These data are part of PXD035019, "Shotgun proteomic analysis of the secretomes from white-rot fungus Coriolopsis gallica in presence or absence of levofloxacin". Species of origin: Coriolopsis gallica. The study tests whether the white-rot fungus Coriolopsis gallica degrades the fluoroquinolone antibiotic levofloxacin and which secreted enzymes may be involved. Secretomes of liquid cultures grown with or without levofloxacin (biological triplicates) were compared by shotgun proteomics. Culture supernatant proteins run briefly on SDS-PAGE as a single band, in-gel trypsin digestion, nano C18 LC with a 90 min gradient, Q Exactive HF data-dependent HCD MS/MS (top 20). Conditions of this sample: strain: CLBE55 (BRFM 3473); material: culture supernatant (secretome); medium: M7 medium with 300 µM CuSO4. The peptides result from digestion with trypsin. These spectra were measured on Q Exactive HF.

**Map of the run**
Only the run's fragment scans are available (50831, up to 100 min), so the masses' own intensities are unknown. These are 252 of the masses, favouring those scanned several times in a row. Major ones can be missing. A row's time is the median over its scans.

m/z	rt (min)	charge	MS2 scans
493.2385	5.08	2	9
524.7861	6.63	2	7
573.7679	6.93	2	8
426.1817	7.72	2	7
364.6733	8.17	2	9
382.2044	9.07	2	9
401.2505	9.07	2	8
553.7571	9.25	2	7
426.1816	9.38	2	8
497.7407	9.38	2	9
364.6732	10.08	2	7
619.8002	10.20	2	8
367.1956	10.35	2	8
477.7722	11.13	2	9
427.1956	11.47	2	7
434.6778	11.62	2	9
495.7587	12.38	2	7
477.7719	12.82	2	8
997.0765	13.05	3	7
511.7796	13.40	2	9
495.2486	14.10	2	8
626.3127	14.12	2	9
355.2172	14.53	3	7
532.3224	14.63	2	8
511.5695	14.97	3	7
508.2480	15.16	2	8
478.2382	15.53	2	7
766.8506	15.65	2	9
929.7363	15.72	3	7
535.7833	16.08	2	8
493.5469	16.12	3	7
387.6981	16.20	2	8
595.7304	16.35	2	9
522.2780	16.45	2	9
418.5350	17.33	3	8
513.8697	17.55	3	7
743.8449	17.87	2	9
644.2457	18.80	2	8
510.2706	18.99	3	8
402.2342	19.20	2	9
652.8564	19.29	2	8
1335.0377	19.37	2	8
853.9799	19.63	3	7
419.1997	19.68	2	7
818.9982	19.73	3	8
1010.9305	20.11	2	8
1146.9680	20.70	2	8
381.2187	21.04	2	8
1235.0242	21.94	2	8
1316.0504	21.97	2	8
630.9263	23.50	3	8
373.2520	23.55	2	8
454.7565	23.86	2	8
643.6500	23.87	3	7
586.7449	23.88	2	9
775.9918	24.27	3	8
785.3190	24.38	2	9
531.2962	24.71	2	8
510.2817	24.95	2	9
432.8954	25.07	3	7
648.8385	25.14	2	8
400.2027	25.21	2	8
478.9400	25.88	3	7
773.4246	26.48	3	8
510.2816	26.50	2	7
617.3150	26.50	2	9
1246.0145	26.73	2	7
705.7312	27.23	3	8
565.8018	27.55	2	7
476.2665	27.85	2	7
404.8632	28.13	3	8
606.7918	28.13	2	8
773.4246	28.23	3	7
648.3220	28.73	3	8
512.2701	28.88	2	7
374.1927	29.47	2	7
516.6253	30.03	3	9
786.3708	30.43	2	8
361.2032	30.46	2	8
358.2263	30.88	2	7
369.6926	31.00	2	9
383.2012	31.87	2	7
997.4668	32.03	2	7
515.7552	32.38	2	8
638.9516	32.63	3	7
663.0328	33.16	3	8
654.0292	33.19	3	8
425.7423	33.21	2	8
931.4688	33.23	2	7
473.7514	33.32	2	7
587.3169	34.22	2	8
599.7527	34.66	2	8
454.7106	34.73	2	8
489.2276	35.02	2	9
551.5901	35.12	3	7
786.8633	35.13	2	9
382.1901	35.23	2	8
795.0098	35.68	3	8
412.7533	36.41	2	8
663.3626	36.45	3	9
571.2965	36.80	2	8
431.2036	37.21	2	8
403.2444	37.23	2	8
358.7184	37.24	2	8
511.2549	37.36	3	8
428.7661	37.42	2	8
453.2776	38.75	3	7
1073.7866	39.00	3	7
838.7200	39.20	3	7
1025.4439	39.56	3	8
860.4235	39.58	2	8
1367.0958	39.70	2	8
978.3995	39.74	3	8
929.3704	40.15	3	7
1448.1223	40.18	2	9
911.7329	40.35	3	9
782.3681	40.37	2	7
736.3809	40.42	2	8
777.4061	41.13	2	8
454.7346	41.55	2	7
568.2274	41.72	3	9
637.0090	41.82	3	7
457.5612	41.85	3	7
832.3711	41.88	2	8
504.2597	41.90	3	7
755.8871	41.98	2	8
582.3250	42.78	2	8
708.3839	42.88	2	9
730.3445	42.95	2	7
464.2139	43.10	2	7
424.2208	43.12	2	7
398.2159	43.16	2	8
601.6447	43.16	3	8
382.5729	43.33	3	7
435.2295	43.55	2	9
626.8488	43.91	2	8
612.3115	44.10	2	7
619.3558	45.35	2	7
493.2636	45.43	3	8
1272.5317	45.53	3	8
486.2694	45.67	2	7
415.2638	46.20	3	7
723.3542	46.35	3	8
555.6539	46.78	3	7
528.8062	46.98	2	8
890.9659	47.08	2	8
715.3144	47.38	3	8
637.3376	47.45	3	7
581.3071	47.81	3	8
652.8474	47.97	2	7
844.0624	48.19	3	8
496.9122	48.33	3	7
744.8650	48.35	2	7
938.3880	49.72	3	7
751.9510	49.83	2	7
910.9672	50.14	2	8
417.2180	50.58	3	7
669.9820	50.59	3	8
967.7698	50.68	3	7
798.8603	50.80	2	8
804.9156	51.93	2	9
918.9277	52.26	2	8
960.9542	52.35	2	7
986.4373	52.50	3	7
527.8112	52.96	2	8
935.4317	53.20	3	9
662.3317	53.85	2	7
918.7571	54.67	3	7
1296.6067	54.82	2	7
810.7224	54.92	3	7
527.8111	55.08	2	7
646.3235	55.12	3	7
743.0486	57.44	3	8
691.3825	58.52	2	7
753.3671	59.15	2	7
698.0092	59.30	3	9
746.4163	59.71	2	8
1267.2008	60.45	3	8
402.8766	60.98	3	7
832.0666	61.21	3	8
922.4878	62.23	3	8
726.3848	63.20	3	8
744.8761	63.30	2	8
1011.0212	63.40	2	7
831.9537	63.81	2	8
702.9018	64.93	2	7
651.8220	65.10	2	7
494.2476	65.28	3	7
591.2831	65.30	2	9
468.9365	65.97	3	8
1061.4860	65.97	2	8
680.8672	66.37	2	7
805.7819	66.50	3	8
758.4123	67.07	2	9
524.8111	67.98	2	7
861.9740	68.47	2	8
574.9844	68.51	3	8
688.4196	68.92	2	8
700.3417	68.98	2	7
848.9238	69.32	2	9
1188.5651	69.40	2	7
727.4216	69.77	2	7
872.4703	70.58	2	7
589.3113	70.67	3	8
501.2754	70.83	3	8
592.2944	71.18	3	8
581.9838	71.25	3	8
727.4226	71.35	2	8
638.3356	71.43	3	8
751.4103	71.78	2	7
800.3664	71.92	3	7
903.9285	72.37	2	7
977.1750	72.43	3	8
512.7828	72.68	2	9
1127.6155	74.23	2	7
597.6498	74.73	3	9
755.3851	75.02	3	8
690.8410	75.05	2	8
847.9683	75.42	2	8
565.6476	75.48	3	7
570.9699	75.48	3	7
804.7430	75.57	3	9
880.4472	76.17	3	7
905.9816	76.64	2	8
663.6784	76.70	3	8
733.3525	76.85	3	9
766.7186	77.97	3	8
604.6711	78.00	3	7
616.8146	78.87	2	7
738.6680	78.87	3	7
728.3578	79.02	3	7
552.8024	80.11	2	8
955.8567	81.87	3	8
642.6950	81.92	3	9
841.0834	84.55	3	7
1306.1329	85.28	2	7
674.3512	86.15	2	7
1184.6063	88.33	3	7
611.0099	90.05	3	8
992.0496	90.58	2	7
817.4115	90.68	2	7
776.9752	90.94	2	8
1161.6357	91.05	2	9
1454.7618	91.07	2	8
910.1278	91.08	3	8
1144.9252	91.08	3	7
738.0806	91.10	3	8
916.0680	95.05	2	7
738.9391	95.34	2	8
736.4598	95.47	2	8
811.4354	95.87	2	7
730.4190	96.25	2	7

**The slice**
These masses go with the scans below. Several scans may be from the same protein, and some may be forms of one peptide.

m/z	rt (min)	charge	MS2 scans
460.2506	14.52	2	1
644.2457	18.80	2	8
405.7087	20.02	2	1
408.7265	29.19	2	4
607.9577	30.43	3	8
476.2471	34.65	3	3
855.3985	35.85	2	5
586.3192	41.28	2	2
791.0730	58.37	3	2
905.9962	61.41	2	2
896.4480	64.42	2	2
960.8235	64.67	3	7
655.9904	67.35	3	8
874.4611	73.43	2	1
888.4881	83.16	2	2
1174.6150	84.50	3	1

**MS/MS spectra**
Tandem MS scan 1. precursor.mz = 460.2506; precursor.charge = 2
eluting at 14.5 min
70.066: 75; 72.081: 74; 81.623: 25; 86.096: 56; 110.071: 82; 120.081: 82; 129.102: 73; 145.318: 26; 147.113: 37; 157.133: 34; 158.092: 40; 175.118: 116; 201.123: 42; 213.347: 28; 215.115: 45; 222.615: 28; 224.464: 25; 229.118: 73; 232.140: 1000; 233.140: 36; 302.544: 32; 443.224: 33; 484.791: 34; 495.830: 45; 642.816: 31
Ranking:
1) SLEETKGR (40%)
2) something else (60%)
Source protein: Keratin, type I cytoskeletal 14 (KRT14, P02533, Homo sapiens) (or a close relative), a common contaminant, if the peptide is right
Interpreted peaks: 232.140 y2, 175.118 y1, 86.096 imm L/I, 215.115 y2-NH3, 201.123 b2, 158.092 y1-NH3, 233.140 y2 M+1

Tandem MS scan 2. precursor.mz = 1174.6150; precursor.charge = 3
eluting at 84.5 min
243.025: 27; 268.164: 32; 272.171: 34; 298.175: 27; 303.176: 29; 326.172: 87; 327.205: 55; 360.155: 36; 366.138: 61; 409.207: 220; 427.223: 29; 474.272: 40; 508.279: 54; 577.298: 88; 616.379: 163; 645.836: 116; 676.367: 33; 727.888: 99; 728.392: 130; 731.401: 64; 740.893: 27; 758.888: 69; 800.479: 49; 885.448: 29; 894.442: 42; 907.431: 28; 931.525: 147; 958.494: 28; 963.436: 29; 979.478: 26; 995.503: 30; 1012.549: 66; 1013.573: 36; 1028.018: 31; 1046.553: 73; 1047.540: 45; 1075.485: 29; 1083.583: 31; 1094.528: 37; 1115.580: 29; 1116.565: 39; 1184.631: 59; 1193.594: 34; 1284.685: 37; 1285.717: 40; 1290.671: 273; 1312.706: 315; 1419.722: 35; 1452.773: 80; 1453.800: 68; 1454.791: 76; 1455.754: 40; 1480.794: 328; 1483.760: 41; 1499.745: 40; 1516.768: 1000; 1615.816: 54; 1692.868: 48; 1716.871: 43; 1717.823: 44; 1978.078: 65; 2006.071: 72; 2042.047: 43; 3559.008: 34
Ranking:
1) LNVFIGRPDATQPAPDLTVPEPFDTVDSILQR (99%)
Source protein: Peroxidase (Q4EW10, Coriolopsis gallica)
Interpreted peaks: 1516.768 y13, 1480.794 b14, 1312.706 b12, 1290.671 y11, 616.379 y5, 931.525 y8, 645.836 y11++, 326.172 internal-PDL, 1046.553 y9, 2006.071 b19, 758.888 y13++, 1012.549 b9, 1978.078 a19, 731.401 y6, 1184.631 b11, 327.205 b3, 1615.816 y14, 800.479 b7, 1692.868 b16, 1047.540 y9 M+1, 1716.871 y15, 2042.047 y18, 474.272 b4, 1499.745 y13-NH3, 1116.565 b21++, 360.155 internal-PFD, 1419.722 y12, 1193.594 y10, 1083.583 b10, 303.176 y2, 427.223 internal-PDLT, 740.893 b14++, 298.175 internal-TVP

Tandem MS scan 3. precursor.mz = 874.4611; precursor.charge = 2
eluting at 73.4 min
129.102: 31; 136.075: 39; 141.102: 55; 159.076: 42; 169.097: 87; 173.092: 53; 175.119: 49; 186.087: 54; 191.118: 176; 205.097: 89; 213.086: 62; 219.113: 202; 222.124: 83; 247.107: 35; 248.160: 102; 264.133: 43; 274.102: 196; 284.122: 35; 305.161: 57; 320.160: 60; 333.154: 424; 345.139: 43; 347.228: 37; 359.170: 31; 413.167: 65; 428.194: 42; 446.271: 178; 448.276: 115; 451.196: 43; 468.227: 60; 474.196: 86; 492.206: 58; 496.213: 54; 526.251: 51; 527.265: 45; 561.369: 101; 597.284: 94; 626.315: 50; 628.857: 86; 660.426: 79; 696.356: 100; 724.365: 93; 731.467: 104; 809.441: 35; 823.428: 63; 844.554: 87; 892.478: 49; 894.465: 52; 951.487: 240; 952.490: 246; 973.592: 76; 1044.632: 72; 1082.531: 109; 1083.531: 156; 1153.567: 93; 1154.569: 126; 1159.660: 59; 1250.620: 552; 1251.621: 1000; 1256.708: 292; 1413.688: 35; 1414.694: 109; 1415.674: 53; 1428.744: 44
Ranking:
1) FATGDPDAELAVITVTK (99%)
Source protein: laccase (Lac2, C5IXN8, Coriolopsis gallica)
Interpreted peaks: 1256.708 y12, 219.113 b2, 274.102 internal-TGD, 191.118 a2, 448.276 y4, 731.467 y7, 248.160 y2, 597.284 internal-PDAELA, 844.554 y8, 628.857 y12++, 474.196 b5-H2O, 660.426 y6, 973.592 y9, 1044.632 y10, 413.167 internal-PDAE, 320.160 b3, 1159.660 y11, 492.206 b5, 526.251 internal-PDAEL, 1428.744 y14, 345.139 internal-ATGD, 347.228 y3, 284.122 internal-PDA, 129.102 y1-H2O, 359.170 b4-H2O

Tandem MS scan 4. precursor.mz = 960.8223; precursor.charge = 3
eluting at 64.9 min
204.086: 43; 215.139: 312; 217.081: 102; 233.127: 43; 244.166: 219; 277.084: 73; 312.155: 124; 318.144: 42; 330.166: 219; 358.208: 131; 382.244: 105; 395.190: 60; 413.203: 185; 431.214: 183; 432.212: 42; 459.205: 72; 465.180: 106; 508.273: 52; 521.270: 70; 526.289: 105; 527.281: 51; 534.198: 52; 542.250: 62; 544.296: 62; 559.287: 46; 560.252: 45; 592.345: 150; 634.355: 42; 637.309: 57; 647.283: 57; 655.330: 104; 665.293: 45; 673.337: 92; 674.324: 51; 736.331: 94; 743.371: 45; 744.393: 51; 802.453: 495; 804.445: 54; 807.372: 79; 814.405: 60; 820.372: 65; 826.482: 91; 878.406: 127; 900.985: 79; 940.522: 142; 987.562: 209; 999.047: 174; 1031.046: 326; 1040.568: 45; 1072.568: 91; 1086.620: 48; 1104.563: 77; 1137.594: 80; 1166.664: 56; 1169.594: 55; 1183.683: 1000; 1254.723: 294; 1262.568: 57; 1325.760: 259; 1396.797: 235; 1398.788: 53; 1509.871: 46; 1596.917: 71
Ranking:
1) SEISELRRTMQNLEIELQSQLSM[Oxidation]K isolated at M+1 (30%)
2) SEISELRRTM[Oxidation]QNLEIELQSQLSMK isolated at M+1 (15%)
3) SEISELRRTM[Oxidation]QN[Deamidated]LEIELQSQLSMK (10%)
4) something else (45%)
Source protein: Keratin, type I cytoskeletal 14 (KRT14, P02533, Homo sapiens) (or a close relative), a common contaminant, if the peptide is right
Interpreted peaks under the best match: 330.166 b3, 312.155 b3-H2O, 217.081 b2, 1072.568 b9, 900.985 b15++, 820.372 y7-NH3

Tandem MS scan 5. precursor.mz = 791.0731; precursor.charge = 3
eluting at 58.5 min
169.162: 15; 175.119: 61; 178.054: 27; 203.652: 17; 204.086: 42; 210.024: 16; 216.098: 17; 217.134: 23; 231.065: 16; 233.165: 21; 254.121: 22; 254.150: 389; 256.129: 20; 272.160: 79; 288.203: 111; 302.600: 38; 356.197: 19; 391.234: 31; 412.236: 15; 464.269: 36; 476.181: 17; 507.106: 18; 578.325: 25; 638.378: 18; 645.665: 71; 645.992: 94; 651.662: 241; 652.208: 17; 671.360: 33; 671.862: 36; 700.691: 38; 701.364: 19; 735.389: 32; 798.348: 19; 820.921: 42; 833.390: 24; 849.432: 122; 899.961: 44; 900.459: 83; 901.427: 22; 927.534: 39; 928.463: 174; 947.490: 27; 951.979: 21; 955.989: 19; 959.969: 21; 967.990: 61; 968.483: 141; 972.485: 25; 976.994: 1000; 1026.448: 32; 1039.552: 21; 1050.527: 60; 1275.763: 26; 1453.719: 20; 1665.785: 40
Ranking:
1) GTLFPGTGGNQGEVESPLRGEIR (99%)
Source protein: Peroxidase (Q4EW10, Coriolopsis gallica)
Interpreted peaks: 976.994 y19++, 254.150 b3-H2O, 928.463 y18++, 968.483 y19-NH3++, 849.432 y16++, 288.203 y2, 900.459 y17++ M+1, 272.160 b3, 175.119 y1, 967.990 y19-H2O++, 1050.527 y20++, 899.961 y17++, 820.921 y15++, 927.534 y8, 700.691 y20+++, 464.269 y8++, 671.862 y12++ M+1, 671.360 y12++, 735.389 y13++, 578.325 y10++, 1039.552 y9-NH3, 256.129 internal-PGT, 216.098 internal-GTG

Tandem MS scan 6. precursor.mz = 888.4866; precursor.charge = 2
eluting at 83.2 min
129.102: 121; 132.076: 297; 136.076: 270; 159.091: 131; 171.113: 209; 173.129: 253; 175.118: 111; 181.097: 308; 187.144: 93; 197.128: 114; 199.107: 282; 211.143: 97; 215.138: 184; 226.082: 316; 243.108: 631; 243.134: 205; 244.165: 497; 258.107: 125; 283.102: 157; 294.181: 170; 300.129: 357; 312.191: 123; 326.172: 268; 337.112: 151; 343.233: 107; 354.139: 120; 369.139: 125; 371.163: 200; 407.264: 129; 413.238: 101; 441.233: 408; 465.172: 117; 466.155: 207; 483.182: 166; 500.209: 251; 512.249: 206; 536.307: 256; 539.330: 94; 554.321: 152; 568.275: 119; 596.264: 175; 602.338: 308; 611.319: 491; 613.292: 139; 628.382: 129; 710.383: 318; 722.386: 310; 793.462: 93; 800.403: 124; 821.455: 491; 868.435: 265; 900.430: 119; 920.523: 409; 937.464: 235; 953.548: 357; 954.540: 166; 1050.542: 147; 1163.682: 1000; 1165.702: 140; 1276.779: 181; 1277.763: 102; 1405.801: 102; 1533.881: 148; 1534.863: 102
Ranking: none found

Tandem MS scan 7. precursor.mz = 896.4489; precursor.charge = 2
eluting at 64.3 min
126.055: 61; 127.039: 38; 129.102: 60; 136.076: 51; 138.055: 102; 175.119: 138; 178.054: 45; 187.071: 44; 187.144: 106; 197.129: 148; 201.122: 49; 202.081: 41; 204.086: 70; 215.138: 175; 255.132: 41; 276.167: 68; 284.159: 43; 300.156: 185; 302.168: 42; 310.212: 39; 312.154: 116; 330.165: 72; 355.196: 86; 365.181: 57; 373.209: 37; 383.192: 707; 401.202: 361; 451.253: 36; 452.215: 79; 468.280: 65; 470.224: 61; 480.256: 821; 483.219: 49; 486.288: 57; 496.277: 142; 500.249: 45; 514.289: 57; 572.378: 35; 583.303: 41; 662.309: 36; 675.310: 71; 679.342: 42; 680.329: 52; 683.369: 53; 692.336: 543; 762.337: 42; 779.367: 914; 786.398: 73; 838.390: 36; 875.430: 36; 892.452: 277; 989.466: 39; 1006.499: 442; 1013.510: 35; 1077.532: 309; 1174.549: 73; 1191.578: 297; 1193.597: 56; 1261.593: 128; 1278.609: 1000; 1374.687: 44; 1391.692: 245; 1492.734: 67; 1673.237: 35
Ranking:
1) ADLTISNANISPDGFTR (99%)
Source protein: laccase (Lac2, C5IXN8, Coriolopsis gallica)
Interpreted peaks: 1278.609 y12, 779.367 y7, 480.256 y4, 383.192 b4-H2O, 692.336 y6, 1006.499 y9, 401.202 b4, 1077.532 y10, 1191.578 y11, 892.452 y8, 1391.692 y13, 300.156 b3, 215.138 internal-LT, 197.129 internal-LT-H2O, 496.277 b5-H2O, 175.119 y1, 1261.593 y12-NH3, 312.154 internal-DLT-H2O, 187.144 internal-LT-CO, 786.398 b8, 1174.549 y11-NH3, 330.165 internal-DLT, 675.310 y6-NH3, 276.167 y2, 1492.734 y14, 514.289 b5, 486.288 a5, 201.122 internal-IS, 187.071 b2, 284.159 internal-TIS-H2O, 302.168 internal-TIS, 762.337 y7-NH3, 202.081 internal-SN, 583.303 b6-H2O, 989.466 y9-NH3, 373.209 a4, 875.430 y8-NH3

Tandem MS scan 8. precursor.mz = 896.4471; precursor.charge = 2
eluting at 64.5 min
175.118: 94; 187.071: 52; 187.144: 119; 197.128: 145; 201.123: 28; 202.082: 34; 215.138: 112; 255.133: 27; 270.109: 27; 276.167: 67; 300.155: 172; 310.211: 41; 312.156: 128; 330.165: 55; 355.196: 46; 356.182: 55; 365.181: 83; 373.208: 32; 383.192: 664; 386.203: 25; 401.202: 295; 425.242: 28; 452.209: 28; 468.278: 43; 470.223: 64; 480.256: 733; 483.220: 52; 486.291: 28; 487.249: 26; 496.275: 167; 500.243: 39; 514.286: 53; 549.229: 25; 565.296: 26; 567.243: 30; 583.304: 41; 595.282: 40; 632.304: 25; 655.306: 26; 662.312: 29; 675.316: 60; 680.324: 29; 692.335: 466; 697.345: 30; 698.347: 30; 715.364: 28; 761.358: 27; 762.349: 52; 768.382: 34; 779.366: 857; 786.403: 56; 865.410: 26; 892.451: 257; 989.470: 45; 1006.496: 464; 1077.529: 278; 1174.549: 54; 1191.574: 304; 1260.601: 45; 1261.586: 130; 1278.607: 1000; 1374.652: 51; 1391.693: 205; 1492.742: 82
The same precursor as scan 7 and at about the same time. Recurring here: that scan's y7, y8, y9, y10, y11, y12, y13 and y14.
Ranking:
1) ADLTISNANISPDGFTR (99%)
Source protein: laccase (Lac2, C5IXN8, Coriolopsis gallica)
Interpreted peaks: 1278.607 y12, 779.366 y7, 480.256 y4, 383.192 b4-H2O, 692.335 y6, 1006.496 y9, 1191.574 y11, 401.202 b4, 1077.529 y10, 892.451 y8, 1391.693 y13, 300.155 b3, 496.275 b5-H2O, 197.128 internal-LT-H2O, 1261.586 y12-NH3, 312.156 internal-DLT-H2O, 187.144 internal-LT-CO, 215.138 internal-LT, 175.118 y1, 1492.742 y14, 276.167 y2, 675.316 y6-NH3, 786.403 b8, 330.165 internal-DLT, 1174.549 y11-NH3, 514.286 b5, 762.349 y7-NH3, 187.071 b2, 1374.652 y13-NH3, 989.470 y9-NH3, 1260.601 y12-H2O, 583.304 b6-H2O, 595.282 y5, 768.382 b8-H2O, 202.082 internal-SN, 373.208 a4, 697.345 b7-H2O, 201.123 internal-IS, 486.291 a5, 715.364 b7, 270.109 internal-PDG, 761.358 y7-H2O, 386.203 internal-ISNA

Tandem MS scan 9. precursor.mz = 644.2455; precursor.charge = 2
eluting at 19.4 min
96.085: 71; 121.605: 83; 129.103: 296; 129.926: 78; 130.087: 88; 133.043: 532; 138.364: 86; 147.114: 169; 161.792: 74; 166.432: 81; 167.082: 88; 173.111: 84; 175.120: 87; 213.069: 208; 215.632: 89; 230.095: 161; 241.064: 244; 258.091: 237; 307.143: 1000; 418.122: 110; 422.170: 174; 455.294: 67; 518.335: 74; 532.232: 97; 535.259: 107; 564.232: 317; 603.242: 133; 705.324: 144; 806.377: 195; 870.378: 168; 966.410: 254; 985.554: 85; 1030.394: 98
Ranking: none found

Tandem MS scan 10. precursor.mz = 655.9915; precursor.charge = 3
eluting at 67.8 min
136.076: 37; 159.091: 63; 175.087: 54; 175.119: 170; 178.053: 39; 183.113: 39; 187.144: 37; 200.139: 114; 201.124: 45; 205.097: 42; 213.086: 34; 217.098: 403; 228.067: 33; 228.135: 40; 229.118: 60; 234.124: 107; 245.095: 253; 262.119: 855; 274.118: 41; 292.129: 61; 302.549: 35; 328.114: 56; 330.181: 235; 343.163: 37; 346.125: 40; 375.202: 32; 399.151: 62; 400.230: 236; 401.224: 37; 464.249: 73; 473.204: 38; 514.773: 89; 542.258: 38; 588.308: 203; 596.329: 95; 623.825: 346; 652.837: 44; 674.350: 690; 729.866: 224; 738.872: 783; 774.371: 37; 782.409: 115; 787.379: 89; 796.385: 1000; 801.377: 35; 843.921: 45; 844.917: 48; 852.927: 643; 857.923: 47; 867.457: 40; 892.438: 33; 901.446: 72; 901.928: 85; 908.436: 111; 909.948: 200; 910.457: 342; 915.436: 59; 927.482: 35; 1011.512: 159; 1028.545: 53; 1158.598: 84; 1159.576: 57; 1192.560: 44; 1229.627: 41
Ranking: no peptide assigned

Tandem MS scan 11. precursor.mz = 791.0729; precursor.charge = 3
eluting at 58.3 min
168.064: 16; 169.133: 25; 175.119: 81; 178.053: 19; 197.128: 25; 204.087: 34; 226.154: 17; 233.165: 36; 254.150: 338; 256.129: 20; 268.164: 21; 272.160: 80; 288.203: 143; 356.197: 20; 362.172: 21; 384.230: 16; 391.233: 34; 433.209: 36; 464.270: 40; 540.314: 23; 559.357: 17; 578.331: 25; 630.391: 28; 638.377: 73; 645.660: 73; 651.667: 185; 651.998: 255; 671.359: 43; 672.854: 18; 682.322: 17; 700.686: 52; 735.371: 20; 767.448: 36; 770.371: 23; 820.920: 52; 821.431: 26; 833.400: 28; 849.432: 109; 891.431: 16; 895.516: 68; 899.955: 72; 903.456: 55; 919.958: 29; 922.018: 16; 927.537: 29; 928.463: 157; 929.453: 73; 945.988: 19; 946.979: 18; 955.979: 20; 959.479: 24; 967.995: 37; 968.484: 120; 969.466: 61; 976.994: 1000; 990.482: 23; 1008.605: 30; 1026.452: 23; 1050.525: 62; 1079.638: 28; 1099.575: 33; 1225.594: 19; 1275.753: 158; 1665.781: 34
Same precursor as scan 5 and at about the same time. Recurring here: that scan's y12++, y15++, y16++, y17++, y18++, y19++, y20++ and y20+++.
Ranking:
1) GTLFPGTGGNQGEVESPLRGEIR (99%)
Source protein: Peroxidase (Q4EW10, Coriolopsis gallica)
Interpreted peaks: 976.994 y19++, 254.150 b3-H2O, 928.463 y18++, 288.203 y2, 968.484 y19-NH3++, 849.432 y16++, 175.119 y1, 272.160 b3, 899.955 y17++, 1050.525 y20++, 969.466 b20-NH3++, 820.920 y15++, 700.686 y20+++, 671.359 y12++, 464.270 y8++, 967.995 y19-H2O++, 927.537 y8, 919.958 y18-NH3++, 821.431 y15++ M+1, 578.331 y10++, 256.129 internal-PGT

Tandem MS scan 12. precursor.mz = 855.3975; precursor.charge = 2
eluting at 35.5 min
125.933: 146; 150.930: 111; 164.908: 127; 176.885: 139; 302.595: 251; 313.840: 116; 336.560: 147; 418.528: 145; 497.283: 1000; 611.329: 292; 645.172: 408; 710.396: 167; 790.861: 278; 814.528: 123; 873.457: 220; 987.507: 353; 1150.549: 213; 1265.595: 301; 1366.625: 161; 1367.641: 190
Ranking:
1) SAGQTDYNYVNPPQR (99%)
Source protein: laccase (Lac2, C5IXN8, Coriolopsis gallica)
Interpreted peaks: 497.283 y4, 987.507 y8, 1265.595 y10, 611.329 y5, 873.457 y7, 1150.549 y9, 1367.641 y11 M+1, 710.396 y6, 1366.625 y11

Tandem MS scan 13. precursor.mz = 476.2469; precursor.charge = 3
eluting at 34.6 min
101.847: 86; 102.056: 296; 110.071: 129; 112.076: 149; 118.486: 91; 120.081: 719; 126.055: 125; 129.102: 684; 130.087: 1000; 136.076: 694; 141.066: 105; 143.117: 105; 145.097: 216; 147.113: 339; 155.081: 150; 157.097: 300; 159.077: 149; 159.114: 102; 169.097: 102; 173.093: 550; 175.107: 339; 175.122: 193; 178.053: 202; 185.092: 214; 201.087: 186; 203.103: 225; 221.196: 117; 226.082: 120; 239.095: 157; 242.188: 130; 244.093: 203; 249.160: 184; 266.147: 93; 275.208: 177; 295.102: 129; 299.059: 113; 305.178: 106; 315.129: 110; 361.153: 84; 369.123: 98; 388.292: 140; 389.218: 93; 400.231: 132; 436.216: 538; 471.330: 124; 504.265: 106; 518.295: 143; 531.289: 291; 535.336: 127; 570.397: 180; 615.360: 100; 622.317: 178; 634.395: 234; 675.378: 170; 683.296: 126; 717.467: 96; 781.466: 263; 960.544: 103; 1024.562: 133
Ranking:
1) TTAENEFVM[Oxidation]LKK (98%)
Source protein: Keratin, type II cytoskeletal 5 (KRT5, P13647, Homo sapiens) (or a close relative), a common contaminant
Interpreted peaks: 130.087 y1-NH3, 120.081 imm F, 129.102 y1-H2O, 175.107 a2, 147.113 y1, 102.056 imm E, 781.466 y6, 634.395 y5, 203.103 b2, 185.092 b2-H2O, 570.397 y5-CH4SO, 275.208 y2, 518.295 y4-NH3, 388.292 y3, 1024.562 y8, 535.336 y4, 471.330 y4-CH4SO, 315.129 internal-AEN, 504.265 y8-NH3++, 960.544 y8-CH4SO, 717.467 y6-CH4SO, 389.218 internal-M[Oxidation]LK

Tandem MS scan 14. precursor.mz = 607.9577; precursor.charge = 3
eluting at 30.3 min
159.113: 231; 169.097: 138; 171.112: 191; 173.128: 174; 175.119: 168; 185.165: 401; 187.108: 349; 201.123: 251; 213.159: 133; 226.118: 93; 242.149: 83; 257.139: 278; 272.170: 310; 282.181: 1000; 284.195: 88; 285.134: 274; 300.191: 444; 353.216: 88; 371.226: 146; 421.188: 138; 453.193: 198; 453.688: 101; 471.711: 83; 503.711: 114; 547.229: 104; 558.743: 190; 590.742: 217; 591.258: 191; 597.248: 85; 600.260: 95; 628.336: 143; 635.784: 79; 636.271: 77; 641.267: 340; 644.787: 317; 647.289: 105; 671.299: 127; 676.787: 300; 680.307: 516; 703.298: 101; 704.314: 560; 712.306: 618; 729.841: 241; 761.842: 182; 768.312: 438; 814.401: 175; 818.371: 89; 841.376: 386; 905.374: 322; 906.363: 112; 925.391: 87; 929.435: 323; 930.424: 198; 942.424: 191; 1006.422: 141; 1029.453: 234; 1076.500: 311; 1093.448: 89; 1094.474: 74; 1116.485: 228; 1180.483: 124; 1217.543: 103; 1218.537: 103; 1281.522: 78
Ranking: no reliable match

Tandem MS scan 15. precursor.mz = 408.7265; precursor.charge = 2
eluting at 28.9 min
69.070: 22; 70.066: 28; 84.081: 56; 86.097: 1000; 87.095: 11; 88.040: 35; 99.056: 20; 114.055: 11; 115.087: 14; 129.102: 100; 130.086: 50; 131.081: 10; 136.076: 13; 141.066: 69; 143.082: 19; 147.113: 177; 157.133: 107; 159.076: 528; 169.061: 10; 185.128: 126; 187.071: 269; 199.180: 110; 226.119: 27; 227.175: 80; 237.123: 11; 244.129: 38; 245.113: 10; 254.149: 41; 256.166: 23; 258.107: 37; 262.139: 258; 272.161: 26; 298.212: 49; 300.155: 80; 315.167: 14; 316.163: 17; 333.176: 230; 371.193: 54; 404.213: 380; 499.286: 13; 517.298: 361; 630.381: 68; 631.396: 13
Ranking:
1) GELALKDA (50%)
2) GELAIKDA (50%)
The sequence fits with Ile and with Leu.
Source protein: Keratin, type II cytoskeletal 5 (KRT5, P13647, Homo sapiens) (or a close relative), a common contaminant
Interpreted peaks under the best match: 86.097 imm L/I, 159.076 a2, 517.298 y5, 187.071 b2, 333.176 y3, 185.128 internal-LA, 157.133 internal-LA-CO, 300.155 b3, 630.381 y6, 84.081 imm K-NH3, 371.193 b4, 298.212 internal-LAL, 244.129 internal-KD, 88.040 imm D, 272.161 a3, 315.167 y3-H2O, 499.286 y5-H2O, 169.061 b2-H2O

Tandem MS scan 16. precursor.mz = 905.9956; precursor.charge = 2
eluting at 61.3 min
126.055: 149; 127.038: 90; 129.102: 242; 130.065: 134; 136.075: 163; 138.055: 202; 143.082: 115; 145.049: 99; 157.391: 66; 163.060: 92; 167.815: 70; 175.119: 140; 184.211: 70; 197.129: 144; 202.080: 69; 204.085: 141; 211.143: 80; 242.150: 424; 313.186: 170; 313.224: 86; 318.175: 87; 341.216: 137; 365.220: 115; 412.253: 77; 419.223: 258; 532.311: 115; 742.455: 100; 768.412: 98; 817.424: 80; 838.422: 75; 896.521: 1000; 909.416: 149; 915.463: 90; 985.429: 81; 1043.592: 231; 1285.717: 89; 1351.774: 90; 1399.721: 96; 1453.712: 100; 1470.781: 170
Ranking:
1) AAVVANNQFPGPLITGNK (99%)
Source protein: laccase (Lac2, C5IXN8, Coriolopsis gallica)
Interpreted peaks: 896.521 y9, 242.150 b3, 419.223 y4, 129.102 y1-H2O, 1043.592 y10, 1470.781 y14, 341.216 b4, 365.220 internal-PGPL, 143.082 b2, 532.311 y5, 1453.712 y14-NH3, 742.455 y7, 768.412 b8, 1399.721 y13, 915.463 b9, 1285.717 y12, 318.175 y3, 313.224 a4, 211.143 internal-PL, 412.253 b5

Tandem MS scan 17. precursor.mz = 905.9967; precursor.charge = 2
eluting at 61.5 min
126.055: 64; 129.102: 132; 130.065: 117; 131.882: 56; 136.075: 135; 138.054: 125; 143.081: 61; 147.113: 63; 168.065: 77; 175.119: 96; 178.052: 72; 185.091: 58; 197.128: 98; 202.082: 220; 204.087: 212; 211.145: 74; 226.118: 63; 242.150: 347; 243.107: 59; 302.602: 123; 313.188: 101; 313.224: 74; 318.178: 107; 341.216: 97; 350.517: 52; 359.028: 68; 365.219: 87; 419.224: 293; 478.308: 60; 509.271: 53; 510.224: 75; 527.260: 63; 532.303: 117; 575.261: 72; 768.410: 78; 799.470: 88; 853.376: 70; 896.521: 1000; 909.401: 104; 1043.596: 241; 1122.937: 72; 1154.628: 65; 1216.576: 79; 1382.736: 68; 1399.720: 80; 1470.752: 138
Same precursor as scan 16 and at about the same time. Shared peaks include that scan's b8, y3, y4, y5, y9, y10, y13 and y14.
Ranking:
1) AAVVANNQFPGPLITGNK (99%)
Source protein: laccase (Lac2, C5IXN8, Coriolopsis gallica)
Interpreted peaks: 896.521 y9, 242.150 b3, 419.224 y4, 1043.596 y10, 1470.752 y14, 129.102 y1-H2O, 532.303 y5, 318.178 y3, 341.216 b4, 799.470 y8, 365.219 internal-PGPL, 1399.720 y13, 768.410 b8, 211.145 internal-PL, 313.224 a4, 1382.736 y13-NH3, 1154.628 y11-NH3, 147.113 y1, 143.081 b2, 478.308 internal-PGPLI, 243.107 internal-NQ, 509.271 b6-NH3

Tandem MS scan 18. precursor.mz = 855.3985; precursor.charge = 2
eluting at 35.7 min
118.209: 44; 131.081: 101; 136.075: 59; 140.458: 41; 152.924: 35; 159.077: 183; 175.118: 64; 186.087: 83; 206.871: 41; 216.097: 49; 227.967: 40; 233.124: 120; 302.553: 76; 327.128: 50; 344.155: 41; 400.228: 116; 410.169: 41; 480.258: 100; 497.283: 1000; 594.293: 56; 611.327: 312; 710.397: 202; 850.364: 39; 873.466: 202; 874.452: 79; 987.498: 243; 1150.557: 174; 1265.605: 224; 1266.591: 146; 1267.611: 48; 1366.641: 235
The same precursor as scan 12 and at about the same time. The peaks in common include that scan's y4, y5, y6, y7, y8, y9, y10 and y11.
Ranking:
1) SAGQTDYNYVNPPQR (99%)
Source protein: laccase (Lac2, C5IXN8, Coriolopsis gallica)
Interpreted peaks: 497.283 y4, 611.327 y5, 987.498 y8, 1366.641 y11, 1265.605 y10, 710.397 y6, 873.466 y7, 159.077 b2, 1150.557 y9, 1266.591 y10 M+1, 400.228 y3, 131.081 a2, 480.258 y4-NH3, 186.087 internal-GQ, 175.118 y1, 136.075 imm Y, 594.293 y5-NH3, 327.128 b4-NH3, 216.097 b3, 1267.611 y10 M+2, 344.155 b4

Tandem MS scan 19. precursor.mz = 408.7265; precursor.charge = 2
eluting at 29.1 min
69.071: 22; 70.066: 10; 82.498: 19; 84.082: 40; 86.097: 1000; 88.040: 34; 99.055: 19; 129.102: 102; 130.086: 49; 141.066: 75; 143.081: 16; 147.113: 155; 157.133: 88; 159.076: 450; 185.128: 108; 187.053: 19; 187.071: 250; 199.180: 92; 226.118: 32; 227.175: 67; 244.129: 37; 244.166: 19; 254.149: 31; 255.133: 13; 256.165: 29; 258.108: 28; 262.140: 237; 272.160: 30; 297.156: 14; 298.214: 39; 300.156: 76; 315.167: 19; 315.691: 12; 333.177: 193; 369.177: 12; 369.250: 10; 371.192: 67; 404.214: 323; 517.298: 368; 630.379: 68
Ranking:
1) GELALKDA (50%)
2) GELAIKDA (50%)
The sequence fits with Ile and with Leu.
Source protein: Keratin, type II cytoskeletal 5 (KRT5, P13647, Homo sapiens) (or a close relative), a common contaminant
Interpreted peaks under the best match: 86.097 imm L/I, 159.076 a2, 517.298 y5, 187.071 b2, 333.177 y3, 185.128 internal-LA, 157.133 internal-LA-CO, 300.156 b3, 630.379 y6, 371.192 b4, 84.082 imm K-NH3, 298.214 internal-LAL, 244.129 internal-KD, 88.040 imm D, 272.160 a3, 315.167 y3-H2O, 315.691 y6++

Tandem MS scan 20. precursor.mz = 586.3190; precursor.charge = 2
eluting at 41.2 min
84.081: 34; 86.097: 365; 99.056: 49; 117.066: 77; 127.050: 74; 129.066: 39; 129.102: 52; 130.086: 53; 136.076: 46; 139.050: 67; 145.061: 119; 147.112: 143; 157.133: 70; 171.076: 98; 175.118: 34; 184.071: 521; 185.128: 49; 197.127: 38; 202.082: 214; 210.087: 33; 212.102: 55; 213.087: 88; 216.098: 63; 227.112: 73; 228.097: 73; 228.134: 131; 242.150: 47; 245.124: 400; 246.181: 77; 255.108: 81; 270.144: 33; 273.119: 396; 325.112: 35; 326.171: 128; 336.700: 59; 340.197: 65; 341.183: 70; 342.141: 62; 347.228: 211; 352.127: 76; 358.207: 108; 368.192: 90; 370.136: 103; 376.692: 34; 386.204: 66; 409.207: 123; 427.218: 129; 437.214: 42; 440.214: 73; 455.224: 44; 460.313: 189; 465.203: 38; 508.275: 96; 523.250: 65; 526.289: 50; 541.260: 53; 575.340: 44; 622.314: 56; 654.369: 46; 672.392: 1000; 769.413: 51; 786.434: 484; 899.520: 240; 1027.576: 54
Ranking: no confident match

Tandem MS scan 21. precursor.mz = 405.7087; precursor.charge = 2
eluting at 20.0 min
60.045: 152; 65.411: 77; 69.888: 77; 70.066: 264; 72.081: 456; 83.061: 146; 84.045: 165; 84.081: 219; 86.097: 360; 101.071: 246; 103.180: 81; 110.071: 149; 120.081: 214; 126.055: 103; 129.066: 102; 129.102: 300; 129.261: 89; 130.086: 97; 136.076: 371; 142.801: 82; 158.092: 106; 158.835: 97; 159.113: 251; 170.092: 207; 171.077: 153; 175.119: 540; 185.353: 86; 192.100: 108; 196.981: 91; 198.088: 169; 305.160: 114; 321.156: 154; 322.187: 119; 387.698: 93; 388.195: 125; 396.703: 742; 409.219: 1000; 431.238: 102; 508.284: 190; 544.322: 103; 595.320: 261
Ranking:
1) QSSVSFR (95%)
Source protein: Keratin, type II cytoskeletal 5 (KRT5, P13647, Homo sapiens) (or a close relative), a common contaminant
Interpreted peaks: 409.219 y3, 396.703 p-H2O++, 175.119 y1, 72.081 imm V, 595.320 y5, 101.071 a1, 120.081 imm F, 508.284 y4, 198.088 b2-H2O, 84.045 imm Q-NH3, 60.045 imm S, 322.187 y2, 305.160 y2-NH3, 158.092 y1-NH3

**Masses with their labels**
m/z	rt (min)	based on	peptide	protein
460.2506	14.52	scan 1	SLEETKGR (only a guess)	KRT14 of Homo sapiens (or a close relative), a contaminant, if the peptide is right
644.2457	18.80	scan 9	unknown	-
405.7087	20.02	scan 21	QSSVSFR	KRT5 of Homo sapiens (or a close relative), a contaminant
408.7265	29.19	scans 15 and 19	GELALKDA (I or L uncertain)	KRT5 of Homo sapiens (or a close relative), a contaminant
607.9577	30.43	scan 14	unknown	-
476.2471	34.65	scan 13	TTAENEFVM[Oxidation]LKK	KRT5 of Homo sapiens (or a close relative), a contaminant
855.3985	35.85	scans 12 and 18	SAGQTDYNYVNPPQR	Lac2
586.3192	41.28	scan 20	unknown	-
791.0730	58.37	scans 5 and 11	GTLFPGTGGNQGEVESPLRGEIR	Peroxidase (Q4EW10)
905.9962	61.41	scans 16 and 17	AAVVANNQFPGPLITGNK	Lac2
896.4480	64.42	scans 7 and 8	ADLTISNANISPDGFTR	Lac2
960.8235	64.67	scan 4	SEISELRRTMQNLEIELQSQLSM[Oxidation]K isolated at M+1 (only a guess)	KRT14 of Homo sapiens (or a close relative), a contaminant, if the peptide is right
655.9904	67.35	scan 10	unknown	-
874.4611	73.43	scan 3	FATGDPDAELAVITVTK	Lac2
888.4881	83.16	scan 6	unknown	-
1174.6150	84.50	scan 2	LNVFIGRPDATQPAPDLTVPEPFDTVDSILQR	Peroxidase (Q4EW10)

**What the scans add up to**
- Scans 2, 5 and 11: 2 peptides of Peroxidase (Q4EW10, Coriolopsis gallica). These scans cover residues 81-112 and 167-189 of its 193 residues.
- Scans 3, 7, 8, 12, 16, 17 and 18: 4 peptides of laccase (Lac2, C5IXN8, Coriolopsis gallica). These scans cover residues 29-63, 200-216 and 434-448 of its 528 residues.
- Scans 13, 15, 19 and 21: 3 peptides of Keratin, type II cytoskeletal 5 (KRT5, P13647, Homo sapiens), a common contaminant. These scans cover residues 4-10, 266-277 and 421-428 of its 590 residues.